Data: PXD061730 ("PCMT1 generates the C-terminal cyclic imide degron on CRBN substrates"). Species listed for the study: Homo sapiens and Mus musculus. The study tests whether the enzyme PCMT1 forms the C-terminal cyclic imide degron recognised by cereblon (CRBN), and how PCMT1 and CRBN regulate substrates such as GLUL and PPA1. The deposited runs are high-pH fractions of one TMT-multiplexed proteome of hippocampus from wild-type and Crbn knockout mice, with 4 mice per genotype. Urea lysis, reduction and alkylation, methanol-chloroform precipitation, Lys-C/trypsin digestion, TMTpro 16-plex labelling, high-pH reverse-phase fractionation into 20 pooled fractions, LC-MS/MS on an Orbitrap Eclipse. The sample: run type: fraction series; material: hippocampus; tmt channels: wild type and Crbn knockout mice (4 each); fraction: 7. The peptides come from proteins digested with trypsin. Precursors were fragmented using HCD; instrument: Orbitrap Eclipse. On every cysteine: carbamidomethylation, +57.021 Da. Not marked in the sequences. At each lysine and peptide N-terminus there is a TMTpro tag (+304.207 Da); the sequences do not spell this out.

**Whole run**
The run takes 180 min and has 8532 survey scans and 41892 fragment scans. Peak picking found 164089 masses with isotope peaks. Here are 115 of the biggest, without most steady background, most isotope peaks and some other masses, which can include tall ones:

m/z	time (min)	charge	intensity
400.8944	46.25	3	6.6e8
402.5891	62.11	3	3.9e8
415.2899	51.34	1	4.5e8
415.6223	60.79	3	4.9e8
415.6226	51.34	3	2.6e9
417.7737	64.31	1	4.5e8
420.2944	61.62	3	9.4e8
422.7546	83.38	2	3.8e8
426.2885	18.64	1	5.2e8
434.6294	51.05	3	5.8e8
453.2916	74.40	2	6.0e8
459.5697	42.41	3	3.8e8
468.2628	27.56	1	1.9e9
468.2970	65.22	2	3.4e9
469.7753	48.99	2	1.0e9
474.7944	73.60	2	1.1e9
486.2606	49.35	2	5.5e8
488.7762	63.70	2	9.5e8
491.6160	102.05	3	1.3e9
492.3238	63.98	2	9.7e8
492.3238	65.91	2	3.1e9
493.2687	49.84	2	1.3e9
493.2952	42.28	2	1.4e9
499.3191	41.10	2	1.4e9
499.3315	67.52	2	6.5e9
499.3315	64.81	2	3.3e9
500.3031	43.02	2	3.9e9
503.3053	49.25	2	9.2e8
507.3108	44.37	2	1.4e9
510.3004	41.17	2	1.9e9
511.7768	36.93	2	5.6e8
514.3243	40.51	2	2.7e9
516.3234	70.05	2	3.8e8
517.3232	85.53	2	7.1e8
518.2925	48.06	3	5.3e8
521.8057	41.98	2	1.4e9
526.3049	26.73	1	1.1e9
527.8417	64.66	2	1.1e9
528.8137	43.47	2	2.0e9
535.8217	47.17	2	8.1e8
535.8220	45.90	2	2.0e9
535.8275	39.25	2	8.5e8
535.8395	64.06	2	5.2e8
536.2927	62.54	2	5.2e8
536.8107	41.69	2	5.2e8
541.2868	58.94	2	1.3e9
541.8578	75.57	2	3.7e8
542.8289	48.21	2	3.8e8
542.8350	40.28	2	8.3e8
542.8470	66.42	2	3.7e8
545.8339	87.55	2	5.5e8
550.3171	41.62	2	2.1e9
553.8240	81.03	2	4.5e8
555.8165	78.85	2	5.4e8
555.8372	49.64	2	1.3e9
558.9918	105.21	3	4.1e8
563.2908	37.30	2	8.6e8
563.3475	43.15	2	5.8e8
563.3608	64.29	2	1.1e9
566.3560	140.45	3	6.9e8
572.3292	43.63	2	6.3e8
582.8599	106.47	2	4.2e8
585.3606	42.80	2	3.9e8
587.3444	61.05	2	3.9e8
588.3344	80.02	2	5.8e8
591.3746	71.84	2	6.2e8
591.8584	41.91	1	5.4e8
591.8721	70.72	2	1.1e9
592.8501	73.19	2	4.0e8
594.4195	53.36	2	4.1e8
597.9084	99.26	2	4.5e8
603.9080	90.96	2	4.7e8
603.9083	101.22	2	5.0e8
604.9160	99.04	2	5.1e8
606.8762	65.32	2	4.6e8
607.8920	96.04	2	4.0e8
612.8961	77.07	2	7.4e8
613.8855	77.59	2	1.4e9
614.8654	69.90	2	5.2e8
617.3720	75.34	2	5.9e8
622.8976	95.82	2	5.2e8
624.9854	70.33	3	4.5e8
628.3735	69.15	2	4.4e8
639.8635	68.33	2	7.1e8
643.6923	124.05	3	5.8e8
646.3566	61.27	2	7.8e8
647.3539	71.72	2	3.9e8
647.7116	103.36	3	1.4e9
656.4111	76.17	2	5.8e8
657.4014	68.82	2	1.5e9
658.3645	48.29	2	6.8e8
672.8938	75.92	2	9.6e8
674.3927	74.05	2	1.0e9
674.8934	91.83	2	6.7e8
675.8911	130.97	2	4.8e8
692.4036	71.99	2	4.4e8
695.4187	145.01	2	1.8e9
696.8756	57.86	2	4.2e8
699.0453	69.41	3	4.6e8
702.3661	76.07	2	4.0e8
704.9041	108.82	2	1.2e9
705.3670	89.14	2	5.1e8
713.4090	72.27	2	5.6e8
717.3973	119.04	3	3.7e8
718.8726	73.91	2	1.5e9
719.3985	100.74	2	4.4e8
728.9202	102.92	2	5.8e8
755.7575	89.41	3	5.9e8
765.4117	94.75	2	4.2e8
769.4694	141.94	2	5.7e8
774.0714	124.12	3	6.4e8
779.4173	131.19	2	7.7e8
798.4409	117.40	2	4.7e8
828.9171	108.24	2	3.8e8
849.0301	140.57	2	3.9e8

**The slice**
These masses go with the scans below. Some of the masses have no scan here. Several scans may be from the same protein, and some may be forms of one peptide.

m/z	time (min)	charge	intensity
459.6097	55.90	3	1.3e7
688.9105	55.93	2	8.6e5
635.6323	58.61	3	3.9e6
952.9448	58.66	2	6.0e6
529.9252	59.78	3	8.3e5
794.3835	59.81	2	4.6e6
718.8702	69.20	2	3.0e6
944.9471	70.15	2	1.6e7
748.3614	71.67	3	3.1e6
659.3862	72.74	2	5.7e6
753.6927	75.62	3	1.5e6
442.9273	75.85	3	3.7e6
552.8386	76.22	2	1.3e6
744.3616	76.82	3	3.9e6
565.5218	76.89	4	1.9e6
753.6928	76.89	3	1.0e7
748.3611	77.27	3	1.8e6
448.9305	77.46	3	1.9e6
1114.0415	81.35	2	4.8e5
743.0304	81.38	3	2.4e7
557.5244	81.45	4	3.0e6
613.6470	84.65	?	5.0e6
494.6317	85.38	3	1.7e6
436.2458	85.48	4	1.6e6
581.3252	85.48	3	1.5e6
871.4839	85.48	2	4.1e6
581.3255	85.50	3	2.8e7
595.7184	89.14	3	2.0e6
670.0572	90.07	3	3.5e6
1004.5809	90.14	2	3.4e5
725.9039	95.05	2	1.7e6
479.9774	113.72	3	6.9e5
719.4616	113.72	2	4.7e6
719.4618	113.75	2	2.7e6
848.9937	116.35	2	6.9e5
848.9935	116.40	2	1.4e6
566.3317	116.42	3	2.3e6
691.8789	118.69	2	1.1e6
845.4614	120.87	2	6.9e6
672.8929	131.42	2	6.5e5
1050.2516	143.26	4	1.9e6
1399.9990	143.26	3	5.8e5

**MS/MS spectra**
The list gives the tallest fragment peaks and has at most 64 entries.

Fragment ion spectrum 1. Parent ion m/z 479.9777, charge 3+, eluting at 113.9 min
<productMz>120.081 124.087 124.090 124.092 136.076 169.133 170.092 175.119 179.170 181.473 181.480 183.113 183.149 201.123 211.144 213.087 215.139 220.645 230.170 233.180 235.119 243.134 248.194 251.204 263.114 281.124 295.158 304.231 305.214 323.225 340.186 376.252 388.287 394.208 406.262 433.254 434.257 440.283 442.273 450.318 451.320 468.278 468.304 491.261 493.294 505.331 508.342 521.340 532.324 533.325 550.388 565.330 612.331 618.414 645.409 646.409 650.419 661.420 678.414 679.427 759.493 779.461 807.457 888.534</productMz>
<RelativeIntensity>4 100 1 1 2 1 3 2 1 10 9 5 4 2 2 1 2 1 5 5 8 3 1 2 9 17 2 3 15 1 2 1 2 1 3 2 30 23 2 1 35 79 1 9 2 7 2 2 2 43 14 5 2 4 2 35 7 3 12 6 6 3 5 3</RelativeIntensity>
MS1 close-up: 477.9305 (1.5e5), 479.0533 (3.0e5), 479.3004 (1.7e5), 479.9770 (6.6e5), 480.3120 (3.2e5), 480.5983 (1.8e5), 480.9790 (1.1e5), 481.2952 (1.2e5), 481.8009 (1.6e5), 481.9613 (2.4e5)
Matched peaks: y1 +K 451.32; y2 +V 550.39; y3 +E 679.43; b1 +E 434.26; b2 +V 533.33; b3 +L 646.41; b4 +L 759.49; b5 +E 888.53; y3-18 661.42; a1 406.26; a2 505.33; a3 618.41; whole tag 305.21
Possible peptides:
1) EVLLEVK - 0.90
Source protein: Beta-1-syntrophin (Sntb1, Q99L88) (or a close relative)

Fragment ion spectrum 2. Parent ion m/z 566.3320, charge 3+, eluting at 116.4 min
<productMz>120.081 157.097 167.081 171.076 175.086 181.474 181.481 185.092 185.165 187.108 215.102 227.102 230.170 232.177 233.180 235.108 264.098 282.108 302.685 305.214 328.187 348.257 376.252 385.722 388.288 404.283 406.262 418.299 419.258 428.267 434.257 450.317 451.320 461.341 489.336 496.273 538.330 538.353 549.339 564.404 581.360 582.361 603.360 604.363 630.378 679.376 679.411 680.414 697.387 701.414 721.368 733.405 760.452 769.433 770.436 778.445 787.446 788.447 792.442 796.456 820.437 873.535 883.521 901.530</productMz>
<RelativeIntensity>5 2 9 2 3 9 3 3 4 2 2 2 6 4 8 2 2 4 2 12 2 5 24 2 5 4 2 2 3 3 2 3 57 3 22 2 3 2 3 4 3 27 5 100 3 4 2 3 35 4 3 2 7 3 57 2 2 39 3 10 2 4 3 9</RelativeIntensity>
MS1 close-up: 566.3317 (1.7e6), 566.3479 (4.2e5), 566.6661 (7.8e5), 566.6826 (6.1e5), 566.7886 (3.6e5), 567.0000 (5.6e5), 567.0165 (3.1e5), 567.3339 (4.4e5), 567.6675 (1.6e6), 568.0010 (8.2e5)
Matched peaks: y1 +K 451.32; y2 +M 582.36; y3 +D 697.39; y4 +V 796.46; b1 +A 376.25; b2 +I 489.34; b3 +D 604.36; b4 +P 701.41; b5 +S 788.45; b6 +L 901.53; y3-18 679.38; y4-18 778.45; b5-18 770.44; b6-18 883.52; a1 348.26; a2 461.34; a5 760.45; a6 873.54; internal PS-28 157.10; internal PS-18 167.08; internal PS 185.09; internal VD-28 187.11; internal VD 215.10; internal LVD 328.19; whole tag 305.21
Possible peptides:
1) AIDPSLVDMK - 0.99
Source protein: Calmin (Clmn, Q8C5W0)

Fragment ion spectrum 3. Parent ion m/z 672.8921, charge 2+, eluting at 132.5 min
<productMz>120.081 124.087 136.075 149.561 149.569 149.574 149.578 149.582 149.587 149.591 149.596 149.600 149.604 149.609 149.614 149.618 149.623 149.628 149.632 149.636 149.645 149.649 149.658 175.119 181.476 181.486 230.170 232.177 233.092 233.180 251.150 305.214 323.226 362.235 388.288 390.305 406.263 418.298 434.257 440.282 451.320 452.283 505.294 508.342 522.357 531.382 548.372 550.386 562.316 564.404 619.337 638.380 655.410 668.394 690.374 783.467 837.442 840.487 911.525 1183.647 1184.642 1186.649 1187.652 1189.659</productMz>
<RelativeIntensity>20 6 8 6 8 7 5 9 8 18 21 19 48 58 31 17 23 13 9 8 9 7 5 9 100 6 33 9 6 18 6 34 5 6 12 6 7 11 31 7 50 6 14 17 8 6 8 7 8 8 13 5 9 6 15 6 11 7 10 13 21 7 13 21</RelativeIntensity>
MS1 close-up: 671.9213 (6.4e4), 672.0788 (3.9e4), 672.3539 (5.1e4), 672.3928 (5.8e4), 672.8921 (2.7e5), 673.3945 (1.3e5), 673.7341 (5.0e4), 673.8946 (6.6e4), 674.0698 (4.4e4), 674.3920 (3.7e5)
Matched peaks: y1 +K 451.32; y2 +G 508.34; y3 +F 655.41; y5 +GA 783.47; y6 +G 840.49; y7 +A 911.53; b1 +E 434.26; b2 +A 505.29; b3 +G 562.32; b4 +G 619.34; b5 +A 690.37; b6 +F 837.44; y3-17 638.38; a1 406.26; immonium F 120.08; whole tag 305.21
Possible peptides:
1) EAGGAFGK - 0.99
Source protein: ATPase inhibitor, mitochondrial (Atp5if1, O35143)

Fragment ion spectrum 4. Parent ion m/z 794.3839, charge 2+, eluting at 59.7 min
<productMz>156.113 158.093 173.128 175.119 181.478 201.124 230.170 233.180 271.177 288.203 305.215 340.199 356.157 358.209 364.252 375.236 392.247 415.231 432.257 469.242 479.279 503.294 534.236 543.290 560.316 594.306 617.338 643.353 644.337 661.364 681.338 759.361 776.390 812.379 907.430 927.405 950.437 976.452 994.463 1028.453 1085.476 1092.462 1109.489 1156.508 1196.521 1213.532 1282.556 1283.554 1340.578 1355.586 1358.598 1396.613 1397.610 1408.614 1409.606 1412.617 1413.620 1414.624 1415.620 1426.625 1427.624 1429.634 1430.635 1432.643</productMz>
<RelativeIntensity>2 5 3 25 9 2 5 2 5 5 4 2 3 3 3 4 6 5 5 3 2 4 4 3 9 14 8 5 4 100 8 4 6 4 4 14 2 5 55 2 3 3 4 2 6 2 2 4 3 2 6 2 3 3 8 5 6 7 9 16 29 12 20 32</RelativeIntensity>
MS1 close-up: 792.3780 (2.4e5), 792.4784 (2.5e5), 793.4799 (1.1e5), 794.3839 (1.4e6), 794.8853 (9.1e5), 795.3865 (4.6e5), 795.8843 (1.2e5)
Matched peaks: y1 +R 175.12; y2 +I 288.20; y3 +S 375.24; y4 +G 432.26; y5 +A 503.29; y6 +G 560.32; y7 +T 661.36; y8 +D 776.39; y9 +M 907.43; y10 +S 994.46; y11 +D 1109.49; y12 +S 1196.52; b1 +S 392.25; b2 +S 479.28; b3 +D 594.31; b4 +S 681.34; b5 +M 812.38; b6 +D 927.41; b7 +T 1028.45; b8 +G 1085.48; b9 +A 1156.51; b10 +G 1213.53; y1-17 158.09; y2-17 271.18; y3-17 358.21; y4-17 415.23; y6-17 543.29; y7-18 643.35; y7-17 644.34; y8-17 759.36; y10-18 976.45; y11-17 1092.46; b11-18 1282.56; a1 364.25; internal SI-28 173.13; internal SI 201.12; whole tag 305.22
Possible peptides:
1) SSDSMDTGAGSIR - 0.99
Source protein: ATPase inhibitor, mitochondrial (Atp5if1, O35143)

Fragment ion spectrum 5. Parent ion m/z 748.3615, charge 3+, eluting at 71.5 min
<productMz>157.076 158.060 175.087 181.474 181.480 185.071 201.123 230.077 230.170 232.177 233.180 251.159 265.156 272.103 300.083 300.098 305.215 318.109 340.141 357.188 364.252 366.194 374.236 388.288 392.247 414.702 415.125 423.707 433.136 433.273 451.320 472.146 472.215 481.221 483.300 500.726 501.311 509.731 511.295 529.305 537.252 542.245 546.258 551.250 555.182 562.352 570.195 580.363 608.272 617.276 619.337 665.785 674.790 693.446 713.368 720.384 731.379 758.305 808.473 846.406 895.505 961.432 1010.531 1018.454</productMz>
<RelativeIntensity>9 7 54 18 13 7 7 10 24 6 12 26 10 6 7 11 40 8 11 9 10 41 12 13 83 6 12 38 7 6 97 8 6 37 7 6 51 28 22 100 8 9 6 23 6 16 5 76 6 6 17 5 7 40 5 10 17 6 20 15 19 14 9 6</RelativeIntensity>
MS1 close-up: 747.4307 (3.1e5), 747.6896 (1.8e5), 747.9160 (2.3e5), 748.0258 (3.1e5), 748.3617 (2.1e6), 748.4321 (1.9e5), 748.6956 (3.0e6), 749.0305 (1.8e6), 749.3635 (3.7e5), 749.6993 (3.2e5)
Matched peaks: y1 +K 451.32; y2 +E 580.36; y3 +L 693.45; y4 +D 808.47; y5 +S 895.51; y6 +D 1010.53; b1 +S 392.25; b2 +H 529.31; b2^2+ 265.16; b3 +W[+15.9949] 731.38; b3^2+ 366.19; b4 +D 846.41; b4^2+ 423.71; b5 +D 961.43; b5^2+ 481.22; b6 +G 1018.45; b6^2+ 509.73; b8^2+ +TN 617.28; b9^2+ +D 674.79; y2-18 562.35; b2-18 511.30; b3-18 713.37; b3-18^2+ 357.19; b4-18^2+ 414.70; b5-18^2+ 472.22; b6-18^2+ 500.73; b7-18^2+ 551.25; b8-18^2+ 608.27; b9-18^2+ 665.79; a1 364.25; a2 501.31; internal ND 230.08; internal W[+15.9949]D 318.11; internal HW[+15.9949] 340.14; internal W[+15.9949]DD 433.14; internal HW[+15.9949]DD 570.20; whole tag 305.22
Possible peptides:
1) SHW[+15.9949]DDGTNDSDLEK - 0.90
Source protein: Microtubule-associated protein 1A (Map1a, Q9QYR6)

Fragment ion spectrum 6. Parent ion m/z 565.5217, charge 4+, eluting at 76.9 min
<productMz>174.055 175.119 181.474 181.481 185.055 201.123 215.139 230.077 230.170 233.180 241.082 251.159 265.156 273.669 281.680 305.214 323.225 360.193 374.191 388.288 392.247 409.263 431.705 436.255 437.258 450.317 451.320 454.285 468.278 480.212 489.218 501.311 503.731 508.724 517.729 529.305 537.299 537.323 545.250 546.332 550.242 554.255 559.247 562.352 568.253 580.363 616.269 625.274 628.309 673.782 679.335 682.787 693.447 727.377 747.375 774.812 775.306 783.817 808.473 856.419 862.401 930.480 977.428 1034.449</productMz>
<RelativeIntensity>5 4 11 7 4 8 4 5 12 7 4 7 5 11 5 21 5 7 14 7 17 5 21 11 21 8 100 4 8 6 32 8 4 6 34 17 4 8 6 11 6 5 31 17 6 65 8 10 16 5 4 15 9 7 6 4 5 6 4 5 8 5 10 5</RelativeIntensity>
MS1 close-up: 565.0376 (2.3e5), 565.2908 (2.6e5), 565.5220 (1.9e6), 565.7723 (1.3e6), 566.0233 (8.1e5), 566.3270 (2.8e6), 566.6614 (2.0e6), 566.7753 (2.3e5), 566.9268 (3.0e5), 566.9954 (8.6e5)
Relative to scan 5, the neutral mass is about 16.00 Da heavier. The peaks in common include scan 5's b1, b2, b2^2+, y1, y2, y3 and y4. Moved by the same mass, divided by the ion's charge: that scan's b3 to 747.38, b3^2+ to 374.19, b4 to 862.40, b4^2+ to 431.71, b5 to 977.43.
Matched peaks: y1 +K 451.32; y2 +E 580.36; y3 +L 693.45; y4 +D 808.47; b1 +S 392.25; b2 +H 529.31; b2^2+ 265.16; b3 +W[+31.9898] 747.38; b3^2+ 374.19; b4 +D 862.40; b4^2+ 431.71; b5 +D 977.43; b5^2+ 489.22; b6 +G 1034.45; b6^2+ 517.73; b7^2+ +T 568.25; b8^2+ +N 625.27; b9^2+ +D 682.79; b11^2+ +SD 783.82; y2-18 562.35; y2-18^2+ 281.68; b5-18^2+ 480.21; b6-18^2+ 508.72; b7-18^2+ 559.25; b8-18^2+ 616.27; b9-18^2+ 673.78; b11-18^2+ 774.81; b11-17^2+ 775.31; a2 501.31; internal ND 230.08; whole tag 305.21
Possible peptides:
1) SHW[+31.9898]DDGTNDSDLEK - 0.90
Source protein: Microtubule-associated protein 1A (Map1a, Q9QYR6)

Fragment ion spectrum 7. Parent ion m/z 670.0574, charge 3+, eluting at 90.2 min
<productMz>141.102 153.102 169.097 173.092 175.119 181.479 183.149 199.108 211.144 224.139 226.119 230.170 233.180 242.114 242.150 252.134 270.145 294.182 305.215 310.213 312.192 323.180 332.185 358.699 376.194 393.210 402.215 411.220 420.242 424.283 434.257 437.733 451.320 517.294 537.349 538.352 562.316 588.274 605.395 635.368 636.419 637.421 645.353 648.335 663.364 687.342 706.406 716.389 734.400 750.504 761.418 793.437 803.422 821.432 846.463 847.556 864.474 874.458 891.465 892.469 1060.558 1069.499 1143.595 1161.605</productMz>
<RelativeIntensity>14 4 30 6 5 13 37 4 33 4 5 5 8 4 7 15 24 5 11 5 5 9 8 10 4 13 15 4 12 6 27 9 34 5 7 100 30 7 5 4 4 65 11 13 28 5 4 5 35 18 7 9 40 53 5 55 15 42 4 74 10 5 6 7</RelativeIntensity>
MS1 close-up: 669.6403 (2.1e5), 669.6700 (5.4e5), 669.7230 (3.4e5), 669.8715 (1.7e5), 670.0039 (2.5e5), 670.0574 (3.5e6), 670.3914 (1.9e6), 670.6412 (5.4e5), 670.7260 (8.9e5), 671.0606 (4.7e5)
Matched peaks: y1 +K 451.32; y2 +S 538.35; y3 +V 637.42; y4 +L 750.50; y5 +P 847.56; y5^2+ 424.28; b1 +E 434.26; b2 +Q 562.32; b3 +T 663.36; b4 +A 734.40; b5 +S 821.43; b6 +A 892.47; b8 +PA 1060.56; b9 +T 1161.61; b3-18 645.35; b4-18 716.39; b5-18 803.42; b6-18 874.46; b9-18 1143.60; a3 635.37; a4 706.41; a5 793.44; a6 864.47; internal AP-28 141.10; internal AP 169.10; internal TA 173.09; internal PL-28 183.15; internal TP 199.11; internal PL 211.14; internal PAT-18 252.13; internal PAT 270.15; internal TPL-18 294.18; internal PLV 310.21; internal TPL 312.19; whole tag 305.22
Possible peptides:
1) EQTASAPATPLVSK - 0.99
Source protein: Cordon-bleu protein-like 1 (Cobll1, Q3UMF0)

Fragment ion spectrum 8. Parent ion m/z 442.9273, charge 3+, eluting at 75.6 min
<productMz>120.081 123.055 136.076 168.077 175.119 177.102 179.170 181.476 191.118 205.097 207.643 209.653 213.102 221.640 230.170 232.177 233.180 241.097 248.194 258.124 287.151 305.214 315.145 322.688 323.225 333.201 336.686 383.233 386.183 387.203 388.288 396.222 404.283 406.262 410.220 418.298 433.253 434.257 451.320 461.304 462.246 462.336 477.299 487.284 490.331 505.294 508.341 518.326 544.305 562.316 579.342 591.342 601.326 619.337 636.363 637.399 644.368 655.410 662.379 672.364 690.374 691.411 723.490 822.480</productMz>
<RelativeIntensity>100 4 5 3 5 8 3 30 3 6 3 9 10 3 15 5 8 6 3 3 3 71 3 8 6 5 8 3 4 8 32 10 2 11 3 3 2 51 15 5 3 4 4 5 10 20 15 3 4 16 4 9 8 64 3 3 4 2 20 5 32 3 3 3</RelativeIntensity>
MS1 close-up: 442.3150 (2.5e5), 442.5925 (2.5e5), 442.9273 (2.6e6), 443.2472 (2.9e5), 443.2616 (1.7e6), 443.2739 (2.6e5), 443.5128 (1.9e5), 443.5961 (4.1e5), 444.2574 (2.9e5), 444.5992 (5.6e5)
Matched peaks: no ion series assigned
Possible peptides: not identified

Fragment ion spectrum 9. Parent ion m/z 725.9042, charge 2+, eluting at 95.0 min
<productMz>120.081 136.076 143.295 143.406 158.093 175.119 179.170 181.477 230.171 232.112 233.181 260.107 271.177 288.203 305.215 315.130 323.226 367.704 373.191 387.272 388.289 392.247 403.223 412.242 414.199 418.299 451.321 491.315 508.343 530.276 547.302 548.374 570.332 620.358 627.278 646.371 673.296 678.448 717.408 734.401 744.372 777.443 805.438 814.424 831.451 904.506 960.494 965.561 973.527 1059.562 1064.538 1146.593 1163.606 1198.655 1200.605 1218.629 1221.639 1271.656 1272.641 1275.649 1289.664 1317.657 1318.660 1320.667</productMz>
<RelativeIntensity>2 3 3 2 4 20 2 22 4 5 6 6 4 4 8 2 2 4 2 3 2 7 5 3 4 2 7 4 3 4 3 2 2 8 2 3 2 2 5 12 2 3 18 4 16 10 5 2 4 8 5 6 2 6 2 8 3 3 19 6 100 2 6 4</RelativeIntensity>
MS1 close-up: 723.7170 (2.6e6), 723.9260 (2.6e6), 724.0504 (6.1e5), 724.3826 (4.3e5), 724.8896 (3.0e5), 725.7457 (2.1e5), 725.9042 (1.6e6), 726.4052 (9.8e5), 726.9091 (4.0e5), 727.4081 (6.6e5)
Matched peaks: y1 +R 175.12; y2 +L 288.20; y3 +V 387.27; y4 +C 547.30; y5 +V 646.37; y6 +A 717.41; y7 +N 831.45; y8 +E 960.49; y9 +V 1059.56; b1 +S 392.25; b2 +V 491.32; b3 +E 620.36; b4 +N 734.40; b5 +A 805.44; b6 +V 904.51; b7 +C 1064.54; b8 +V 1163.61; y1-17 158.09; y2-17 271.18; y7-17 814.42; a5 777.44; internal ENA 315.13; internal CVL 373.19; internal VENA 414.20; whole tag 305.22
Possible peptides:
1) SVENAVCVLR - 0.99
Source protein: Plakophilin-3 (Pkp3, Q9QY23)

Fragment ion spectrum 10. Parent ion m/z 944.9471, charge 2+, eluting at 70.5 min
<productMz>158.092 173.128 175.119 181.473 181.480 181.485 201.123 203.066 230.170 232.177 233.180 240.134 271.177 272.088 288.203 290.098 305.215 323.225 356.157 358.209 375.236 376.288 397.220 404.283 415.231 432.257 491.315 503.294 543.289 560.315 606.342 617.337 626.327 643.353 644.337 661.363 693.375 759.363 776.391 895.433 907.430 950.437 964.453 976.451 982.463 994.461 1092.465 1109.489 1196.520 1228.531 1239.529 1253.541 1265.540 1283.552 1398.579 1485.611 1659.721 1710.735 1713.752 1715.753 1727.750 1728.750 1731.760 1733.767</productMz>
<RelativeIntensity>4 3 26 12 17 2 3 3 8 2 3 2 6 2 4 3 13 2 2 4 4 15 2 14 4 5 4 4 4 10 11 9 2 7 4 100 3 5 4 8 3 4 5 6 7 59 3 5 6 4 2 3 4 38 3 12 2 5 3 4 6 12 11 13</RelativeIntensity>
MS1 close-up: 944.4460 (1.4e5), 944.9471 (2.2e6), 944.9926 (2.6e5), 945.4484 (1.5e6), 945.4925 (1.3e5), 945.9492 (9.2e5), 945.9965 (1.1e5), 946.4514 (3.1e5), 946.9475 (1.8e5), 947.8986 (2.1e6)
Against scan 4, the neutral mass is about 301.13 Da heavier. Shared peaks include that scan's y5, y6, y7, y8, y9, y10, y11 and y12. Moved by the same mass: that scan's b1 to 693.38 (b4 here), b3 to 895.43 (b6 here), b4 to 982.46 (b7 here), b6 to 1228.53 (b9 here).
Matched peaks: y1 +R 175.12; y2 +I 288.20; y3 +S 375.24; y4 +G 432.26; y5 +A 503.29; y6 +G 560.32; y7 +T 661.36; y8 +D 776.39; y9 +M 907.43; y10 +S 994.46; y11 +D 1109.49; y12 +S 1196.52; y13 +S 1283.55; y14 +D 1398.58; y15 +S 1485.61; b1 +V 404.28; b2 +S 491.32; b3 +D 606.34; b4 +S 693.38; b6 +SD 895.43; b7 +S 982.46; b9 +MD 1228.53; y1-17 158.09; y2-17 271.18; y3-17 358.21; y4-17 415.23; y6-17 543.29; y7-18 643.35; y7-17 644.34; y8-17 759.36; y10-18 976.45; y11-17 1092.47; y13-18 1265.54; b7-18 964.45; a1 376.29; internal SI-28 173.13; internal SI 201.12; internal SD 203.07; internal SDS-18 272.09; internal SDS 290.10; whole tag 305.22
Possible peptides:
1) VSDSSDSMDTGAGSIR - 0.99
Source protein: ATPase inhibitor, mitochondrial (Atp5if1, O35143)

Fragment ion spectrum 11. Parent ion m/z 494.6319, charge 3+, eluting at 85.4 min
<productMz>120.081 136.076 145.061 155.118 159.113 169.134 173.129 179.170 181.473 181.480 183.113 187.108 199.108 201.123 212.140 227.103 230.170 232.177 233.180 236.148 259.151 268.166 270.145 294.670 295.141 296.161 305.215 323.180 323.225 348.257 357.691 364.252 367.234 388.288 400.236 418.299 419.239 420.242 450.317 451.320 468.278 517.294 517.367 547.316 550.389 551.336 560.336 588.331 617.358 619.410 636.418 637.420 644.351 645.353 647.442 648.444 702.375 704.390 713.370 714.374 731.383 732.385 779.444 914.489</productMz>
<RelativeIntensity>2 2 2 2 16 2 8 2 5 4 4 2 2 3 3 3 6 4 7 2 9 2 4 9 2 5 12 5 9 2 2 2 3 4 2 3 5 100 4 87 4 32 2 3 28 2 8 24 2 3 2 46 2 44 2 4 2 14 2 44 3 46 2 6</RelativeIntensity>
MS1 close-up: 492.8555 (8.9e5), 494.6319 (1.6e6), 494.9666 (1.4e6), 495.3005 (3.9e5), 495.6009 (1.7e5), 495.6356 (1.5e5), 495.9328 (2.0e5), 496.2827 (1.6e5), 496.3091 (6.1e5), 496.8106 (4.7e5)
Matched peaks: y1 +K 451.32; y2 +V 550.39; y3 +S 637.42; b1 +D 420.24; b2 +P 517.29; b3 +A 588.33; b4 +G 645.35; b5 +S 732.39; y3-18 619.41; b5-18 714.37; b7-18 914.49; a3 560.34; a4 617.36; a5 704.39; internal GS 145.06; internal SV-28 159.11; internal SI-28 173.13; internal SI-18 183.11; internal SV 187.11; internal SI 201.12; whole tag 305.22
Possible peptides:
1) DPAGSISVK - 0.99
Source protein: Cordon-bleu protein-like 1 (Cobll1, Q3UMF0)

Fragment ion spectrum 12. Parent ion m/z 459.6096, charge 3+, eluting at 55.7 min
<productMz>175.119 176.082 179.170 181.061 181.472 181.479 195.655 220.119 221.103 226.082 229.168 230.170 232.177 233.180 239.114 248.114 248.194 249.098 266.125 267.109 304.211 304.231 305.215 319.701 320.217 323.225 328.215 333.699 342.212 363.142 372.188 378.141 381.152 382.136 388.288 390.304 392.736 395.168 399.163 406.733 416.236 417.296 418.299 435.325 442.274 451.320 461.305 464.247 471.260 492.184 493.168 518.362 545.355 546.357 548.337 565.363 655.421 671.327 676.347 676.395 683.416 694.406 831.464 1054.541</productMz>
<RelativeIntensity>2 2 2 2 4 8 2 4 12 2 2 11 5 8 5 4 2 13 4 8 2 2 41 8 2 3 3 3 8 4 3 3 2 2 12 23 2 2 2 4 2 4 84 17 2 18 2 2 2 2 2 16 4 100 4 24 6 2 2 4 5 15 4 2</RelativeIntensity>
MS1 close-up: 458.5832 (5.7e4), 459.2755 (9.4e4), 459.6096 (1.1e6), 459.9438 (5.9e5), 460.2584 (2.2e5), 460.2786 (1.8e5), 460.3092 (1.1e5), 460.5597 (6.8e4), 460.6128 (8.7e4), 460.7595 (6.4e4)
Matched peaks: y1 +K 451.32; y2 +N 565.36; y3 +E 694.41; b1 +I 418.30; b4 +HGA 683.42; b4^2+ 342.21; b5^2+ +E 406.73; y2-17 548.34; y3-18 676.40; y6-18^2+ 471.26; a1 390.30; a4 655.42; internal HGA 266.13; internal HGAE 395.17; whole tag 305.22
Possible peptides:
1) IHGAENK - 0.85
2) none of these - 0.15
Source protein: A-kinase anchor protein 3 (Akap3, O88987)

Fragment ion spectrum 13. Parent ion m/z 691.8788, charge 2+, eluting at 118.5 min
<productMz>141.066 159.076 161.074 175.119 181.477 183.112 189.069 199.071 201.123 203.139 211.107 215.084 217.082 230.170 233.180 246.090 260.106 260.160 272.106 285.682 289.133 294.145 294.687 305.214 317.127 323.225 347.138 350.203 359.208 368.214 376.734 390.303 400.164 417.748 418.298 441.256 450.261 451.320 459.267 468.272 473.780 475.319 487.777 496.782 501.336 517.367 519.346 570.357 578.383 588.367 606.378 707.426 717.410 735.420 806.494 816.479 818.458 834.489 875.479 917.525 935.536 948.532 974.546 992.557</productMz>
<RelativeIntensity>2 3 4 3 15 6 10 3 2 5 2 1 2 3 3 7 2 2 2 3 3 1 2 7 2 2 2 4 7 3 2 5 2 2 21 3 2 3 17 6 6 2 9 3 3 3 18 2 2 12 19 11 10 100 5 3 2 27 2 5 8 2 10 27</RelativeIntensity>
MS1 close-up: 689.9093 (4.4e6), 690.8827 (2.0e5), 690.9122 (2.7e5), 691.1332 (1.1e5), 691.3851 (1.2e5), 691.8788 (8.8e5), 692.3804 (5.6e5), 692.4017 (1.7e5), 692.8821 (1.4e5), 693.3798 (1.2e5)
Matched peaks: y2 +AL 203.14; y3 +G 260.16; b1 +L 418.30; b2 +T 519.35; b3 +S 606.38; b4 +E 735.42; b5 +V 834.49; b6 +T 935.54; b7 +G 992.56; b2-18 501.34; b3-18 588.37; b4-18 717.41; b5-18 816.48; b6-18 917.53; b7-18 974.55; a1 390.30; a3 578.38; a4 707.43; a5 806.49; internal TG-18 141.07; internal TG 159.08; internal GM-28 161.07; internal VT-18 183.11; internal GM 189.07; internal SE-18 199.07; internal VT 201.12; internal SE 217.08; internal GMG 246.09; internal MGA 260.11; internal GMGA 317.13; internal TGMG 347.14; whole tag 305.21
Possible peptides:
1) LTSEVTGMGAL - 0.99
Source protein: Poly(rC)-binding protein 3 (Pcbp3, P57722)

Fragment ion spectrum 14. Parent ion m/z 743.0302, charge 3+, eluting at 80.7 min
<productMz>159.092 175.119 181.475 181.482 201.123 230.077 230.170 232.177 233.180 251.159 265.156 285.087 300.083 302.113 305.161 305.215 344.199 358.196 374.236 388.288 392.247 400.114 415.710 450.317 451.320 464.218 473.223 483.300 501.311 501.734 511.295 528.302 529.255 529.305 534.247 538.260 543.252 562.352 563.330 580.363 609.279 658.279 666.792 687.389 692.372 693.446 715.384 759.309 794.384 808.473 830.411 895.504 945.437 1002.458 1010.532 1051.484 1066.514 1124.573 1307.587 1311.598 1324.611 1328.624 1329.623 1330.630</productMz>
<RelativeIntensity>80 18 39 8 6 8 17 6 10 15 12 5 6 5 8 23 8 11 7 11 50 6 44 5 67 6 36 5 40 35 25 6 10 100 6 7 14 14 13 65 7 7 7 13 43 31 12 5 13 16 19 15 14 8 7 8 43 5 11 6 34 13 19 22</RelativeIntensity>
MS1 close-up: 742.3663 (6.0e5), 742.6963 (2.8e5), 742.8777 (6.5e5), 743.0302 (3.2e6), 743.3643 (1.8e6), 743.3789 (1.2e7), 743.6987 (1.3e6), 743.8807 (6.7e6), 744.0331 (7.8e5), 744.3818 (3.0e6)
Relative to scan 5, this peptide measures about 15.99 Da lighter. The peaks in common include scan 5's b2, b2^2+, y1, y2, y3, y4, y5 and y6. Shifted by that mass, divided by the ion's charge: that scan's b3 to 715.38, b3^2+ to 358.20, b4 to 830.41, b4^2+ to 415.71, b5 to 945.44.
Matched peaks: y1 +K 451.32; y2 +E 580.36; y3 +L 693.45; y4 +D 808.47; y5 +S 895.50; y6 +D 1010.53; y7 +N 1124.57; b1 +S 392.25; b2 +H 529.31; b2^2+ 265.16; b3 +W 715.38; b3^2+ 358.20; b4 +D 830.41; b4^2+ 415.71; b5 +D 945.44; b5^2+ 473.22; b6 +G 1002.46; b6^2+ 501.73; b8^2+ +TN 609.28; b9^2+ +D 666.79; y2-18 562.35; y2-17 563.33; b2-18 511.30; b5-18^2+ 464.22; b7-18^2+ 543.25; b9-17^2+ 658.28; b11-17^2+ 759.31; a2 501.31; a3 687.39; internal ND 230.08; internal WD 302.11; immonium W 159.09; whole tag 305.22
Possible peptides:
1) SHWDDGTNDSDLEK - 0.99
Source protein: Microtubule-associated protein 1A (Map1a, Q9QYR6)
Further peaks fit a co-eluting peptide: DSATDEQLFR, charge 2, m/z 743.38; its peaks: y1 175.12; y5 692.37; b5 794.38; b7 1051.48; y9 1066.51

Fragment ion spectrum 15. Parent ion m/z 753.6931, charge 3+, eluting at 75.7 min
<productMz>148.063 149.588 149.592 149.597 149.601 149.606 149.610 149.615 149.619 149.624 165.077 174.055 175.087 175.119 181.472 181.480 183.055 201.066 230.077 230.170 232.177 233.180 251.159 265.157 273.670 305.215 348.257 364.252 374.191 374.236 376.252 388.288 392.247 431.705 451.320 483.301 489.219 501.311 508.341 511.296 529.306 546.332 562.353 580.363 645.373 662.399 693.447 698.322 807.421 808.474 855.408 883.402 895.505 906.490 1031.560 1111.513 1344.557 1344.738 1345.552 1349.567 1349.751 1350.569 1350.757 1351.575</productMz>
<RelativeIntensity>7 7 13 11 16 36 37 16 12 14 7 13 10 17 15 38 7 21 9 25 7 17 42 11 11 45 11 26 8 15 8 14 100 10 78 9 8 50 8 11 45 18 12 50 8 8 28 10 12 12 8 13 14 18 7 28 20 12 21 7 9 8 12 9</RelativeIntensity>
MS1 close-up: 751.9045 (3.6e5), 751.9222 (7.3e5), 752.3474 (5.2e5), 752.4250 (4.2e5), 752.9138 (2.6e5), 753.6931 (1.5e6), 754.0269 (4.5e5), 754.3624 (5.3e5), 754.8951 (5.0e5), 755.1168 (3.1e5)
Same neutral mass as scan 6, in a different charge state. Recurring here: scan 6's b2^2+, b3^2+, b4^2+, b5^2+, y1, y2, y3 and y4.
Matched peaks: y1 +K 451.32; y2 +E 580.36; y3 +L 693.45; y4 +D 808.47; y5 +S 895.51; b1 +S 392.25; b2 +H 529.31; b2^2+ 265.16; b3^2+ +W[+31.9898] 374.19; b4^2+ +D 431.71; b5^2+ +D 489.22; y2-18 562.35; b2-18 511.30; a1 364.25; a2 501.31; whole tag 305.22
Possible peptides:
1) SHW[+31.9898]DDGTNDSDLEK - 0.90
Source protein: Microtubule-associated protein 1A (Map1a, Q9QYR6)

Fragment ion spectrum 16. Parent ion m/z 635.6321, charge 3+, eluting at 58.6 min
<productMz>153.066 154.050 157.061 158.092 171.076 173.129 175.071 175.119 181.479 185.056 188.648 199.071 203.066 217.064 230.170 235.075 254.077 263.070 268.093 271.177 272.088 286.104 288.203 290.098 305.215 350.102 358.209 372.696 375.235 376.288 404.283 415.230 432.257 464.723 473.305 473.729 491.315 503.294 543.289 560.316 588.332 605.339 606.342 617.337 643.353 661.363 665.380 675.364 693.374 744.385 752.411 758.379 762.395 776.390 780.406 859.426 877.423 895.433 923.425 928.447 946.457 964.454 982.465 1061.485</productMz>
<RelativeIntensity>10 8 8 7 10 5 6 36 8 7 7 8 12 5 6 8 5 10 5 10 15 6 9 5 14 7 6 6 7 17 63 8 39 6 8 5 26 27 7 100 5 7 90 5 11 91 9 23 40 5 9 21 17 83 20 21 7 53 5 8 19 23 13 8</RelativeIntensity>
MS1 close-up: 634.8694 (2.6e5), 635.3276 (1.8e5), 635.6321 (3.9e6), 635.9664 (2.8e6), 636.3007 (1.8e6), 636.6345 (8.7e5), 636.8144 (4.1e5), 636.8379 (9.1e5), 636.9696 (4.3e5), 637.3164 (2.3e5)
Against scan 10, the neutral mass is about 15.99 Da heavier. Recurring here: scan 10's y1, y2, y3, y4, y5, y6, y7 and y8. Shifted by that mass: that scan's y9 to 923.43.
Matched peaks: y1 +R 175.12; y2 +I 288.20; y3 +S 375.24; y4 +G 432.26; y5 +A 503.29; y6 +G 560.32; y7 +T 661.36; y8 +D 776.39; y9 +M[+15.9949] 923.43; b1 +V 404.28; b2 +S 491.32; b3 +D 606.34; b4 +S 693.37; b5 +S 780.41; b6 +D 895.43; b7 +S 982.47; y1-17 158.09; y2-17 271.18; y3-17 358.21; y4-17 415.23; y6-17 543.29; y7-18 643.35; y8-18 758.38; y9-64 859.43; y10-64 946.46; y11-64 1061.49; b2-18 473.31; b3-18 588.33; b4-18 675.36; b5-18 762.40; b6-18 877.42; b7-18 964.45; a1 376.29; a4 665.38; a5 752.41; internal SS-18 157.06; internal SS 175.07; internal SD-18 185.06; internal SD 203.07; internal SM[+15.9949]-18 217.06; internal SM[+15.9949] 235.08; internal M[+15.9949]D 263.07; internal SDS-18 272.09; internal SDS 290.10; internal DSM[+15.9949] 350.10; whole tag 305.22
Possible peptides:
1) VSDSSDSM[+15.9949]DTGAGSIR - 0.99
Source protein: ATPase inhibitor, mitochondrial (Atp5if1, O35143)

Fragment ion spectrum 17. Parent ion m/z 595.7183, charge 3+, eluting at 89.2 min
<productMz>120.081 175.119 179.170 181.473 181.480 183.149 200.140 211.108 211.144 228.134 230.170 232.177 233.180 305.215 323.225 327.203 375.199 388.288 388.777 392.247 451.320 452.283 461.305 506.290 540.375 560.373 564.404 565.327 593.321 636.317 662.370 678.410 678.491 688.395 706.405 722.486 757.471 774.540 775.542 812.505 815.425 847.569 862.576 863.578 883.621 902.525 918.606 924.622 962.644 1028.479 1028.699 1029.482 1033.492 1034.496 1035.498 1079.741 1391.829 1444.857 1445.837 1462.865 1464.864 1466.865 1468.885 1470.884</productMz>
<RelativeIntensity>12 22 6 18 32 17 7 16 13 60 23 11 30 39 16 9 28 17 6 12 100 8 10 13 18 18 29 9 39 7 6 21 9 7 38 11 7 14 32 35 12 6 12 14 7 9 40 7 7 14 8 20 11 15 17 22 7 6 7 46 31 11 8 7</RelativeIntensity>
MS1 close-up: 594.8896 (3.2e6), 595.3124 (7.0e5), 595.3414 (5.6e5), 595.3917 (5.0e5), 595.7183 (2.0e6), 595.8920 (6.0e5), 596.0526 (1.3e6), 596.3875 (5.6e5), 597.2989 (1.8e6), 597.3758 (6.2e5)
Matched peaks: y1 +K 451.32; y2 +K 883.62; y4 +PV 1079.74; y4^2+ 540.38; b1 +S 392.25; b2 +N 506.29; b3 +S 593.32; b4 +L 706.41; b6 +PV 902.53; b4-18 688.40; a3 565.33; a4 678.41; whole tag 305.22
Possible peptides:
1) SNSLPVKK - 0.99
Source protein: Calmin (Clmn, Q8C5W0)

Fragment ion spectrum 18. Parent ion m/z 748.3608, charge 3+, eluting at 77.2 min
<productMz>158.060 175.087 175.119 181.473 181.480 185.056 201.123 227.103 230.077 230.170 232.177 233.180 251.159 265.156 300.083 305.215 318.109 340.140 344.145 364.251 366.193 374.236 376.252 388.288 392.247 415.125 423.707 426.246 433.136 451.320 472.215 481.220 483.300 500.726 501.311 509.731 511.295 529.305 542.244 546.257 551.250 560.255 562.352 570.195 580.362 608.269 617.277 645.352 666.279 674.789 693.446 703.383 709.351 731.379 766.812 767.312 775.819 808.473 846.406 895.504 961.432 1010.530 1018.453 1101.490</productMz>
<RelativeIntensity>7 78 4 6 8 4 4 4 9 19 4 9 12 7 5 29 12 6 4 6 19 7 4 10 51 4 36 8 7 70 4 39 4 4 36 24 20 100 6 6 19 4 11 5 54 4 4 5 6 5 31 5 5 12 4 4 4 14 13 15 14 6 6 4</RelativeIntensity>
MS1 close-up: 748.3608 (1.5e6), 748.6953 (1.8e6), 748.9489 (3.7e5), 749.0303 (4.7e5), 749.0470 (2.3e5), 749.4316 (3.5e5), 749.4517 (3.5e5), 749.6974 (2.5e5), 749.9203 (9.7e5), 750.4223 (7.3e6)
The same precursor as scan 5, but 6 min later. The peaks in common include that scan's b8^2+, b9^2+, y1, y2, y3, y4, y5 and y6.
Matched peaks: y1 +K 451.32; y2 +E 580.36; y3 +L 693.45; y4 +D 808.47; y5 +S 895.50; y6 +D 1010.53; b1 +S 392.25; b2 +H 529.31; b2^2+ 265.16; b3 +W[+15.9949] 731.38; b3^2+ 366.19; b4 +D 846.41; b4^2+ 423.71; b5 +D 961.43; b5^2+ 481.22; b6 +G 1018.45; b6^2+ 509.73; b7^2+ +T 560.26; b8^2+ +N 617.28; b9^2+ +D 674.79; b11^2+ +SD 775.82; y2-18 562.35; b2-18 511.30; b5-18^2+ 472.22; b6-18^2+ 500.73; b7-18 1101.49; b7-18^2+ 551.25; b8-18^2+ 608.27; b9-17^2+ 666.28; b11-18^2+ 766.81; b11-17^2+ 767.31; a1 364.25; a2 501.31; a3 703.38; internal ND 230.08; internal W[+15.9949]D 318.11; internal HW[+15.9949] 340.14; internal W[+15.9949]DD 433.14; internal HW[+15.9949]DD 570.20; whole tag 305.22
Possible peptides:
1) SHW[+15.9949]DDGTNDSDLEK - 0.90
Source protein: Microtubule-associated protein 1A (Map1a, Q9QYR6)

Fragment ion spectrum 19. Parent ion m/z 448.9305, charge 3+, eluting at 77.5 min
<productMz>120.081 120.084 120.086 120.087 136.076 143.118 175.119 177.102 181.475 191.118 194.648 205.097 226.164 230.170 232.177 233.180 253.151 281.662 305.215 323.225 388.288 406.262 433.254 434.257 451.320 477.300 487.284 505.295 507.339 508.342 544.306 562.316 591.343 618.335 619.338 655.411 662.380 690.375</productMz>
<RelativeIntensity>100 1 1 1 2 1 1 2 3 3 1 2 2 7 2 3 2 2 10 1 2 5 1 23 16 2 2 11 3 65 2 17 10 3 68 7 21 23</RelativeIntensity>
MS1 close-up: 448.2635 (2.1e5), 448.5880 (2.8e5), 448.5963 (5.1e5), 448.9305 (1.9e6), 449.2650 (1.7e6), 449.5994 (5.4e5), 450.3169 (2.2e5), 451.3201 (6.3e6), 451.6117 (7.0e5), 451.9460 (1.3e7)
The same neutral mass as scan 3, at another charge, but 55 min earlier. The peaks in common include that scan's b1, b2, b3, b4, b5, y1, y2 and y3.
Matched peaks: y1 +K 451.32; y1^2+ 226.16; y2 +G 508.34; y3 +F 655.41; b1 +E 434.26; b2 +A 505.30; b3 +G 562.32; b4 +G 619.34; b5 +A 690.38; b2-18 487.28; b3-18 544.31; a1 406.26; a2 477.30; a4 591.34; a5 662.38; internal FG-28 177.10; internal FG 205.10; immonium F 120.08; whole tag 305.22
Possible peptides:
1) EAGGAFGK - 0.99
Source protein: ATPase inhibitor, mitochondrial (Atp5if1, O35143)

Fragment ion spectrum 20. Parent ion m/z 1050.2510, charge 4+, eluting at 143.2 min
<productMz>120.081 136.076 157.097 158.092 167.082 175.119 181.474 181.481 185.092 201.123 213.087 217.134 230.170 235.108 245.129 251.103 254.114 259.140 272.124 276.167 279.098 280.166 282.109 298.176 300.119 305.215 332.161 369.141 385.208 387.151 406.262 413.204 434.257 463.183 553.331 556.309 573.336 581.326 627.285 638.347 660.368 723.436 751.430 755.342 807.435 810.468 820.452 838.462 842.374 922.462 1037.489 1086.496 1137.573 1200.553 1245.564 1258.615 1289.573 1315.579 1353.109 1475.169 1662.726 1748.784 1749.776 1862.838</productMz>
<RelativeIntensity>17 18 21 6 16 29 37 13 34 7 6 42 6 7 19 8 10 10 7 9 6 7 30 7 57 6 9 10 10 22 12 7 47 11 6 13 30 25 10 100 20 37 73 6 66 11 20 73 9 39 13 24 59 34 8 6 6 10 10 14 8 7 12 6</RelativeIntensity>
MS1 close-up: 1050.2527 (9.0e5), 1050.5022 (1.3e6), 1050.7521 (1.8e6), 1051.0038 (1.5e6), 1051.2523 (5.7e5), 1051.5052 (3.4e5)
Matched peaks: y1 +R 175.12; y2 +T 276.17; y5 +PSI 573.34; y6 +S 660.37; y7 +F 807.44; y8 +D 922.46; y9 +D 1037.49; y10 +Y 1200.55; y11 +D 1315.58; y14 +PSY 1662.73; y16 +LS 1862.84; b1 +E 434.26; b2 +F 581.33; b3 +G 638.35; b4 +I 751.43; b5 +S 838.46; b8 +PSD 1137.57; y1-17 158.09; y2-17 259.14; y5-17 556.31; b5-18 820.45; a1 406.26; a2 553.33; a4 723.44; a5 810.47; internal SP-28 157.10; internal SP-18 167.08; internal SP 185.09; internal IS 201.12; internal PD 213.09; internal PF-28 217.13; internal FS 235.11; internal PF 245.13; internal SY 251.10; internal SPS-18 254.11; internal SPS 272.12; internal YD 279.10; internal ISP-18 280.17; internal PSD-18 282.11; internal ISP 298.18; internal PSD 300.12; internal PFS 332.16; internal ISPS 385.21; internal SPSD 387.15; internal PSDI 413.20; internal PSYD 463.18; immonium F 120.08; immonium Y 136.08; whole tag 305.22
Possible peptides:
1) EFGISPSDIPFSQGGGSRPDLSPSYDYDDFSPSITR - 0.99
Source protein: Isoform 1 of Kinesin-like protein KIF2A (Kif2a, P28740-1)

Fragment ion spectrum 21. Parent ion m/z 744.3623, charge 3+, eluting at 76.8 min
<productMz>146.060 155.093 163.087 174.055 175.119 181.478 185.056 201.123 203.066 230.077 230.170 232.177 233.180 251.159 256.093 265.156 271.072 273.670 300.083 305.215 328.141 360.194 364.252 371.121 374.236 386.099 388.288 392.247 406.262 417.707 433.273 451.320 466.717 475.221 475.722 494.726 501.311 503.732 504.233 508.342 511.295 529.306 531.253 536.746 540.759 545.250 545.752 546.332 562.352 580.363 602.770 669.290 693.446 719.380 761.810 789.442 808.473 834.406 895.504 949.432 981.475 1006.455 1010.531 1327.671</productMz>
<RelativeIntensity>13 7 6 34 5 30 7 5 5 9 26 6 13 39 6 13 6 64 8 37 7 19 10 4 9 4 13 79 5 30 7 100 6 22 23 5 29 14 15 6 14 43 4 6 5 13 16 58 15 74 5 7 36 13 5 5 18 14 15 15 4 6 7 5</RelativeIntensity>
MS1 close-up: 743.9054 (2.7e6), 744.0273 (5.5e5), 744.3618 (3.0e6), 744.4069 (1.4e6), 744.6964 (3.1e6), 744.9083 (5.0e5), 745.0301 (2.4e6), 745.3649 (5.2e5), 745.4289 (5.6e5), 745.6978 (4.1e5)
Against scan 14, this peptide measures about 4.00 Da heavier. Recurring here: scan 14's b2, b2^2+, y1, y2, y3, y4, y5 and y6. Shifted by that mass, divided by the ion's charge: scan 14's b3 to 719.38, b3^2+ to 360.19, b4 to 834.41, b4^2+ to 417.71, b5 to 949.43.
Matched peaks: y1 +K 451.32; y2 +E 580.36; y3 +L 693.45; y4 +D 808.47; y5 +S 895.50; y6 +D 1010.53; b1 +S 392.25; b2 +H 529.31; b2^2+ 265.16; b3 +W[+3.9949] 719.38; b3^2+ 360.19; b4 +D 834.41; b4^2+ 417.71; b5 +D 949.43; b5^2+ 475.22; b6 +G 1006.46; b6^2+ 503.73; y2-18 562.35; b2-18 511.30; b6-18^2+ 494.73; b7-18^2+ 545.25; a1 364.25; a2 501.31; internal DS-18 185.06; internal DS 203.07; internal ND 230.08; internal HW[+3.9949] 328.14; whole tag 305.22; b5^2+ isotope 475.72; b6^2+ isotope 504.23; b7-18^2+ isotope 545.75
Possible peptides:
1) SHW[+3.9949]DDGTNDSDLEK - 0.90
Source protein: Microtubule-associated protein 1A (Map1a, Q9QYR6)

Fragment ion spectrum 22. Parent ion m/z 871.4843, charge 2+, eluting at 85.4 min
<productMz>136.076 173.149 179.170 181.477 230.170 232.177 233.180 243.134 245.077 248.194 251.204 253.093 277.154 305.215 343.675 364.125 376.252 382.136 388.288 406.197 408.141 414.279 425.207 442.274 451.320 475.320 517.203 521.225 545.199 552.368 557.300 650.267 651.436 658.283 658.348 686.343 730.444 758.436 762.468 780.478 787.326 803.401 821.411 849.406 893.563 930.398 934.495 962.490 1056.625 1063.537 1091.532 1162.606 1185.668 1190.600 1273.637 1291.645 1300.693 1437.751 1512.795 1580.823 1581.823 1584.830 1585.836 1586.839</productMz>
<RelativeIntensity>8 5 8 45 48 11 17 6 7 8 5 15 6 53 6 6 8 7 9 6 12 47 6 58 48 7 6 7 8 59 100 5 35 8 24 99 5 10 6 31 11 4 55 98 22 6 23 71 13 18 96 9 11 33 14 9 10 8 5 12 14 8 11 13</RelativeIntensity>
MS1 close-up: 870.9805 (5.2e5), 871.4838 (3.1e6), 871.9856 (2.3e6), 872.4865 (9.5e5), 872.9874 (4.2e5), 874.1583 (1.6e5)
Matched peaks: y1 +K 451.32; y2 +T 552.37; y3 +V 651.44; y4 +E 780.48; y5 +L 893.56; y6 +Y 1056.63; y7 +E 1185.67; y8 +D 1300.69; b1 +H 442.27; b2 +D 557.30; b3 +E 686.34; b4 +Y 849.41; b4^2+ 425.21; b5 +L 962.49; b6 +E 1091.53; b7 +V 1190.60; b8 +T 1291.65; y4-18 762.47; b8-18 1273.64; a1 414.28; a3 658.35; a4 821.41; a5 934.50; a6 1063.54; a7 1162.61; internal LE 243.13; internal DE 245.08; internal YL 277.15; internal EYL 406.20; internal DEY 408.14; internal DEYL 521.23; immonium Y 136.08; whole tag 305.22
Possible peptides:
1) HDEYLEVTK - 0.99
Source protein: Microtubule-associated protein 1A (Map1a, Q9QYR6)

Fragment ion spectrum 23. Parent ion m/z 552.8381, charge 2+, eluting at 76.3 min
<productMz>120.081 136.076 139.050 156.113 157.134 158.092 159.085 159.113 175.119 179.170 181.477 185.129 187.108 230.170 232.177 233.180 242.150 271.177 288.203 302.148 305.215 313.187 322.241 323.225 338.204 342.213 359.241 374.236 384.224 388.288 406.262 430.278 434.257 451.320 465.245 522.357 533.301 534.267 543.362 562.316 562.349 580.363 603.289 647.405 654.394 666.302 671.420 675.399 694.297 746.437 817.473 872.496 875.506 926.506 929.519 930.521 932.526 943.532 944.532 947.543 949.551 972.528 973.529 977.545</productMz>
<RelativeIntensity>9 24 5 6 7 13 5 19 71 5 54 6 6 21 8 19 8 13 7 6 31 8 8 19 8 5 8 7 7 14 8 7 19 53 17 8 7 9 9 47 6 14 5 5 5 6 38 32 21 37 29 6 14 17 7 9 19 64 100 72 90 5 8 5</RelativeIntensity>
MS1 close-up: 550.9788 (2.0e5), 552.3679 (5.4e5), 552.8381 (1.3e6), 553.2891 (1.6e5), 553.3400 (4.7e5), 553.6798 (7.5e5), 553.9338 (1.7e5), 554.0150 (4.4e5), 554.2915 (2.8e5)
Matched peaks: y1 +R 175.12; y2 +L 288.20; y3 +A 359.24; y4 +A 430.28; y5 +L 543.36; y6 +Q 671.42; b1 +E 434.26; b2 +Q 562.32; b3 +L 675.40; b4 +A 746.44; b5 +A 817.47; y1-17 158.09; y2-17 271.18; y3-17 342.21; y6-17 654.39; a1 406.26; a3 647.41; internal QLA 313.19; internal QLAA 384.22; whole tag 305.22
Possible peptides:
1) EQLAALR - 0.99
Source protein: ATPase inhibitor, mitochondrial (Atp5if1, O35143)

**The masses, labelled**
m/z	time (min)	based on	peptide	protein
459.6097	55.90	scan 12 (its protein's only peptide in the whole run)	IHGAENK	Akap3 (rests on one peptide)
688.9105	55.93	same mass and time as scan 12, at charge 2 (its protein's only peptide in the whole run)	IHGAENK	Akap3 (rests on one peptide)
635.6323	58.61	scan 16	VSDSSDSM[+15.9949]DTGAGSIR	Atp5if1
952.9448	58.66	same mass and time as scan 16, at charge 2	VSDSSDSM[+15.9949]DTGAGSIR	Atp5if1
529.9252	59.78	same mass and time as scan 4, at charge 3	SSDSMDTGAGSIR	Atp5if1
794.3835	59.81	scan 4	SSDSMDTGAGSIR	Atp5if1
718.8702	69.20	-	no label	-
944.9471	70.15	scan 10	VSDSSDSMDTGAGSIR	Atp5if1
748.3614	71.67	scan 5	SHW[+15.9949]DDGTNDSDLEK	Map1a
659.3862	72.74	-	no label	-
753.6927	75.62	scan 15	SHW[+31.9898]DDGTNDSDLEK	Map1a
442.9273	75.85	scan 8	no label	-
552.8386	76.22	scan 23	EQLAALR	Atp5if1
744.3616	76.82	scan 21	SHW[+3.9949]DDGTNDSDLEK	Map1a
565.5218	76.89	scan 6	SHW[+31.9898]DDGTNDSDLEK	Map1a
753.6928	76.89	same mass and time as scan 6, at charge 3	SHW[+31.9898]DDGTNDSDLEK	Map1a
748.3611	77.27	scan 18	SHW[+15.9949]DDGTNDSDLEK	Map1a
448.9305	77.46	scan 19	EAGGAFGK	Atp5if1
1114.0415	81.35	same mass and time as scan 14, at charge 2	SHWDDGTNDSDLEK	Map1a
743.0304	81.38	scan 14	SHWDDGTNDSDLEK	Map1a
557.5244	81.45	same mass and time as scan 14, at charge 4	SHWDDGTNDSDLEK	Map1a
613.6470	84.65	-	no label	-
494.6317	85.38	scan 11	DPAGSISVK	Cobll1
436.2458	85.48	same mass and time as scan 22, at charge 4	HDEYLEVTK	Map1a
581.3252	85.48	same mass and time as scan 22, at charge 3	HDEYLEVTK	Map1a
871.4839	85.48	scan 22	HDEYLEVTK	Map1a
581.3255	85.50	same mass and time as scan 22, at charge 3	HDEYLEVTK	Map1a
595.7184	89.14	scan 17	SNSLPVKK	Clmn
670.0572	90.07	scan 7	EQTASAPATPLVSK	Cobll1
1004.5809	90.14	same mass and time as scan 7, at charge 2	EQTASAPATPLVSK	Cobll1
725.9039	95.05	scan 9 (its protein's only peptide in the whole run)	SVENAVCVLR	Pkp3 (rests on one peptide)
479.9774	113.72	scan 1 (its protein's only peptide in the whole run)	EVLLEVK	Sntb1 (or a close relative) (rests on one peptide)
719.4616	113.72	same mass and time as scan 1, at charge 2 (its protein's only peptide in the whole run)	EVLLEVK	Sntb1 (or a close relative) (rests on one peptide)
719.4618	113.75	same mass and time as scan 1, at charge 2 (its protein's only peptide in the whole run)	EVLLEVK	Sntb1 (or a close relative) (rests on one peptide)
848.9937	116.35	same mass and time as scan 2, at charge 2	AIDPSLVDMK	Clmn
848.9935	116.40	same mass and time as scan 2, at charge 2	AIDPSLVDMK	Clmn
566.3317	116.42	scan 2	AIDPSLVDMK	Clmn
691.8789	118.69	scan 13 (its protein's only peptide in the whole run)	LTSEVTGMGAL	Pcbp3 (rests on one peptide)
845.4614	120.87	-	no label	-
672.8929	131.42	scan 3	EAGGAFGK	Atp5if1
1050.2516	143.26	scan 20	EFGISPSDIPFSQGGGSRPDLSPSYDYDDFSPSITR	Kif2a
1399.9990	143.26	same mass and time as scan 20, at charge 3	EFGISPSDIPFSQGGGSRPDLSPSYDYDDFSPSITR	Kif2a

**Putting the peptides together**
- Scans 2 and 17: 2 peptides of Calmin (Clmn, Q8C5W0). These scans cover residues 227-236 and 417-424 of its 1052 residues.
- Scans 3, 4, 10, 16, 19 and 23: 4 peptides of ATPase inhibitor, mitochondrial (Atp5if1, O35143). These scans cover residues 26-49 and 65-71 of its 106 residues.
- Scans 5, 6, 14, 15, 18, 21 and 22: 2 peptides of Microtubule-associated protein 1A (Map1a, Q9QYR6). These scans cover residues 2073-2086 and 2188-2196 of its 2776 residues.
- Scans 7 and 11: 2 peptides of Cordon-bleu protein-like 1 (Cobll1, Q3UMF0). These scans cover residues 296-309 and 512-520 of its 1273 residues.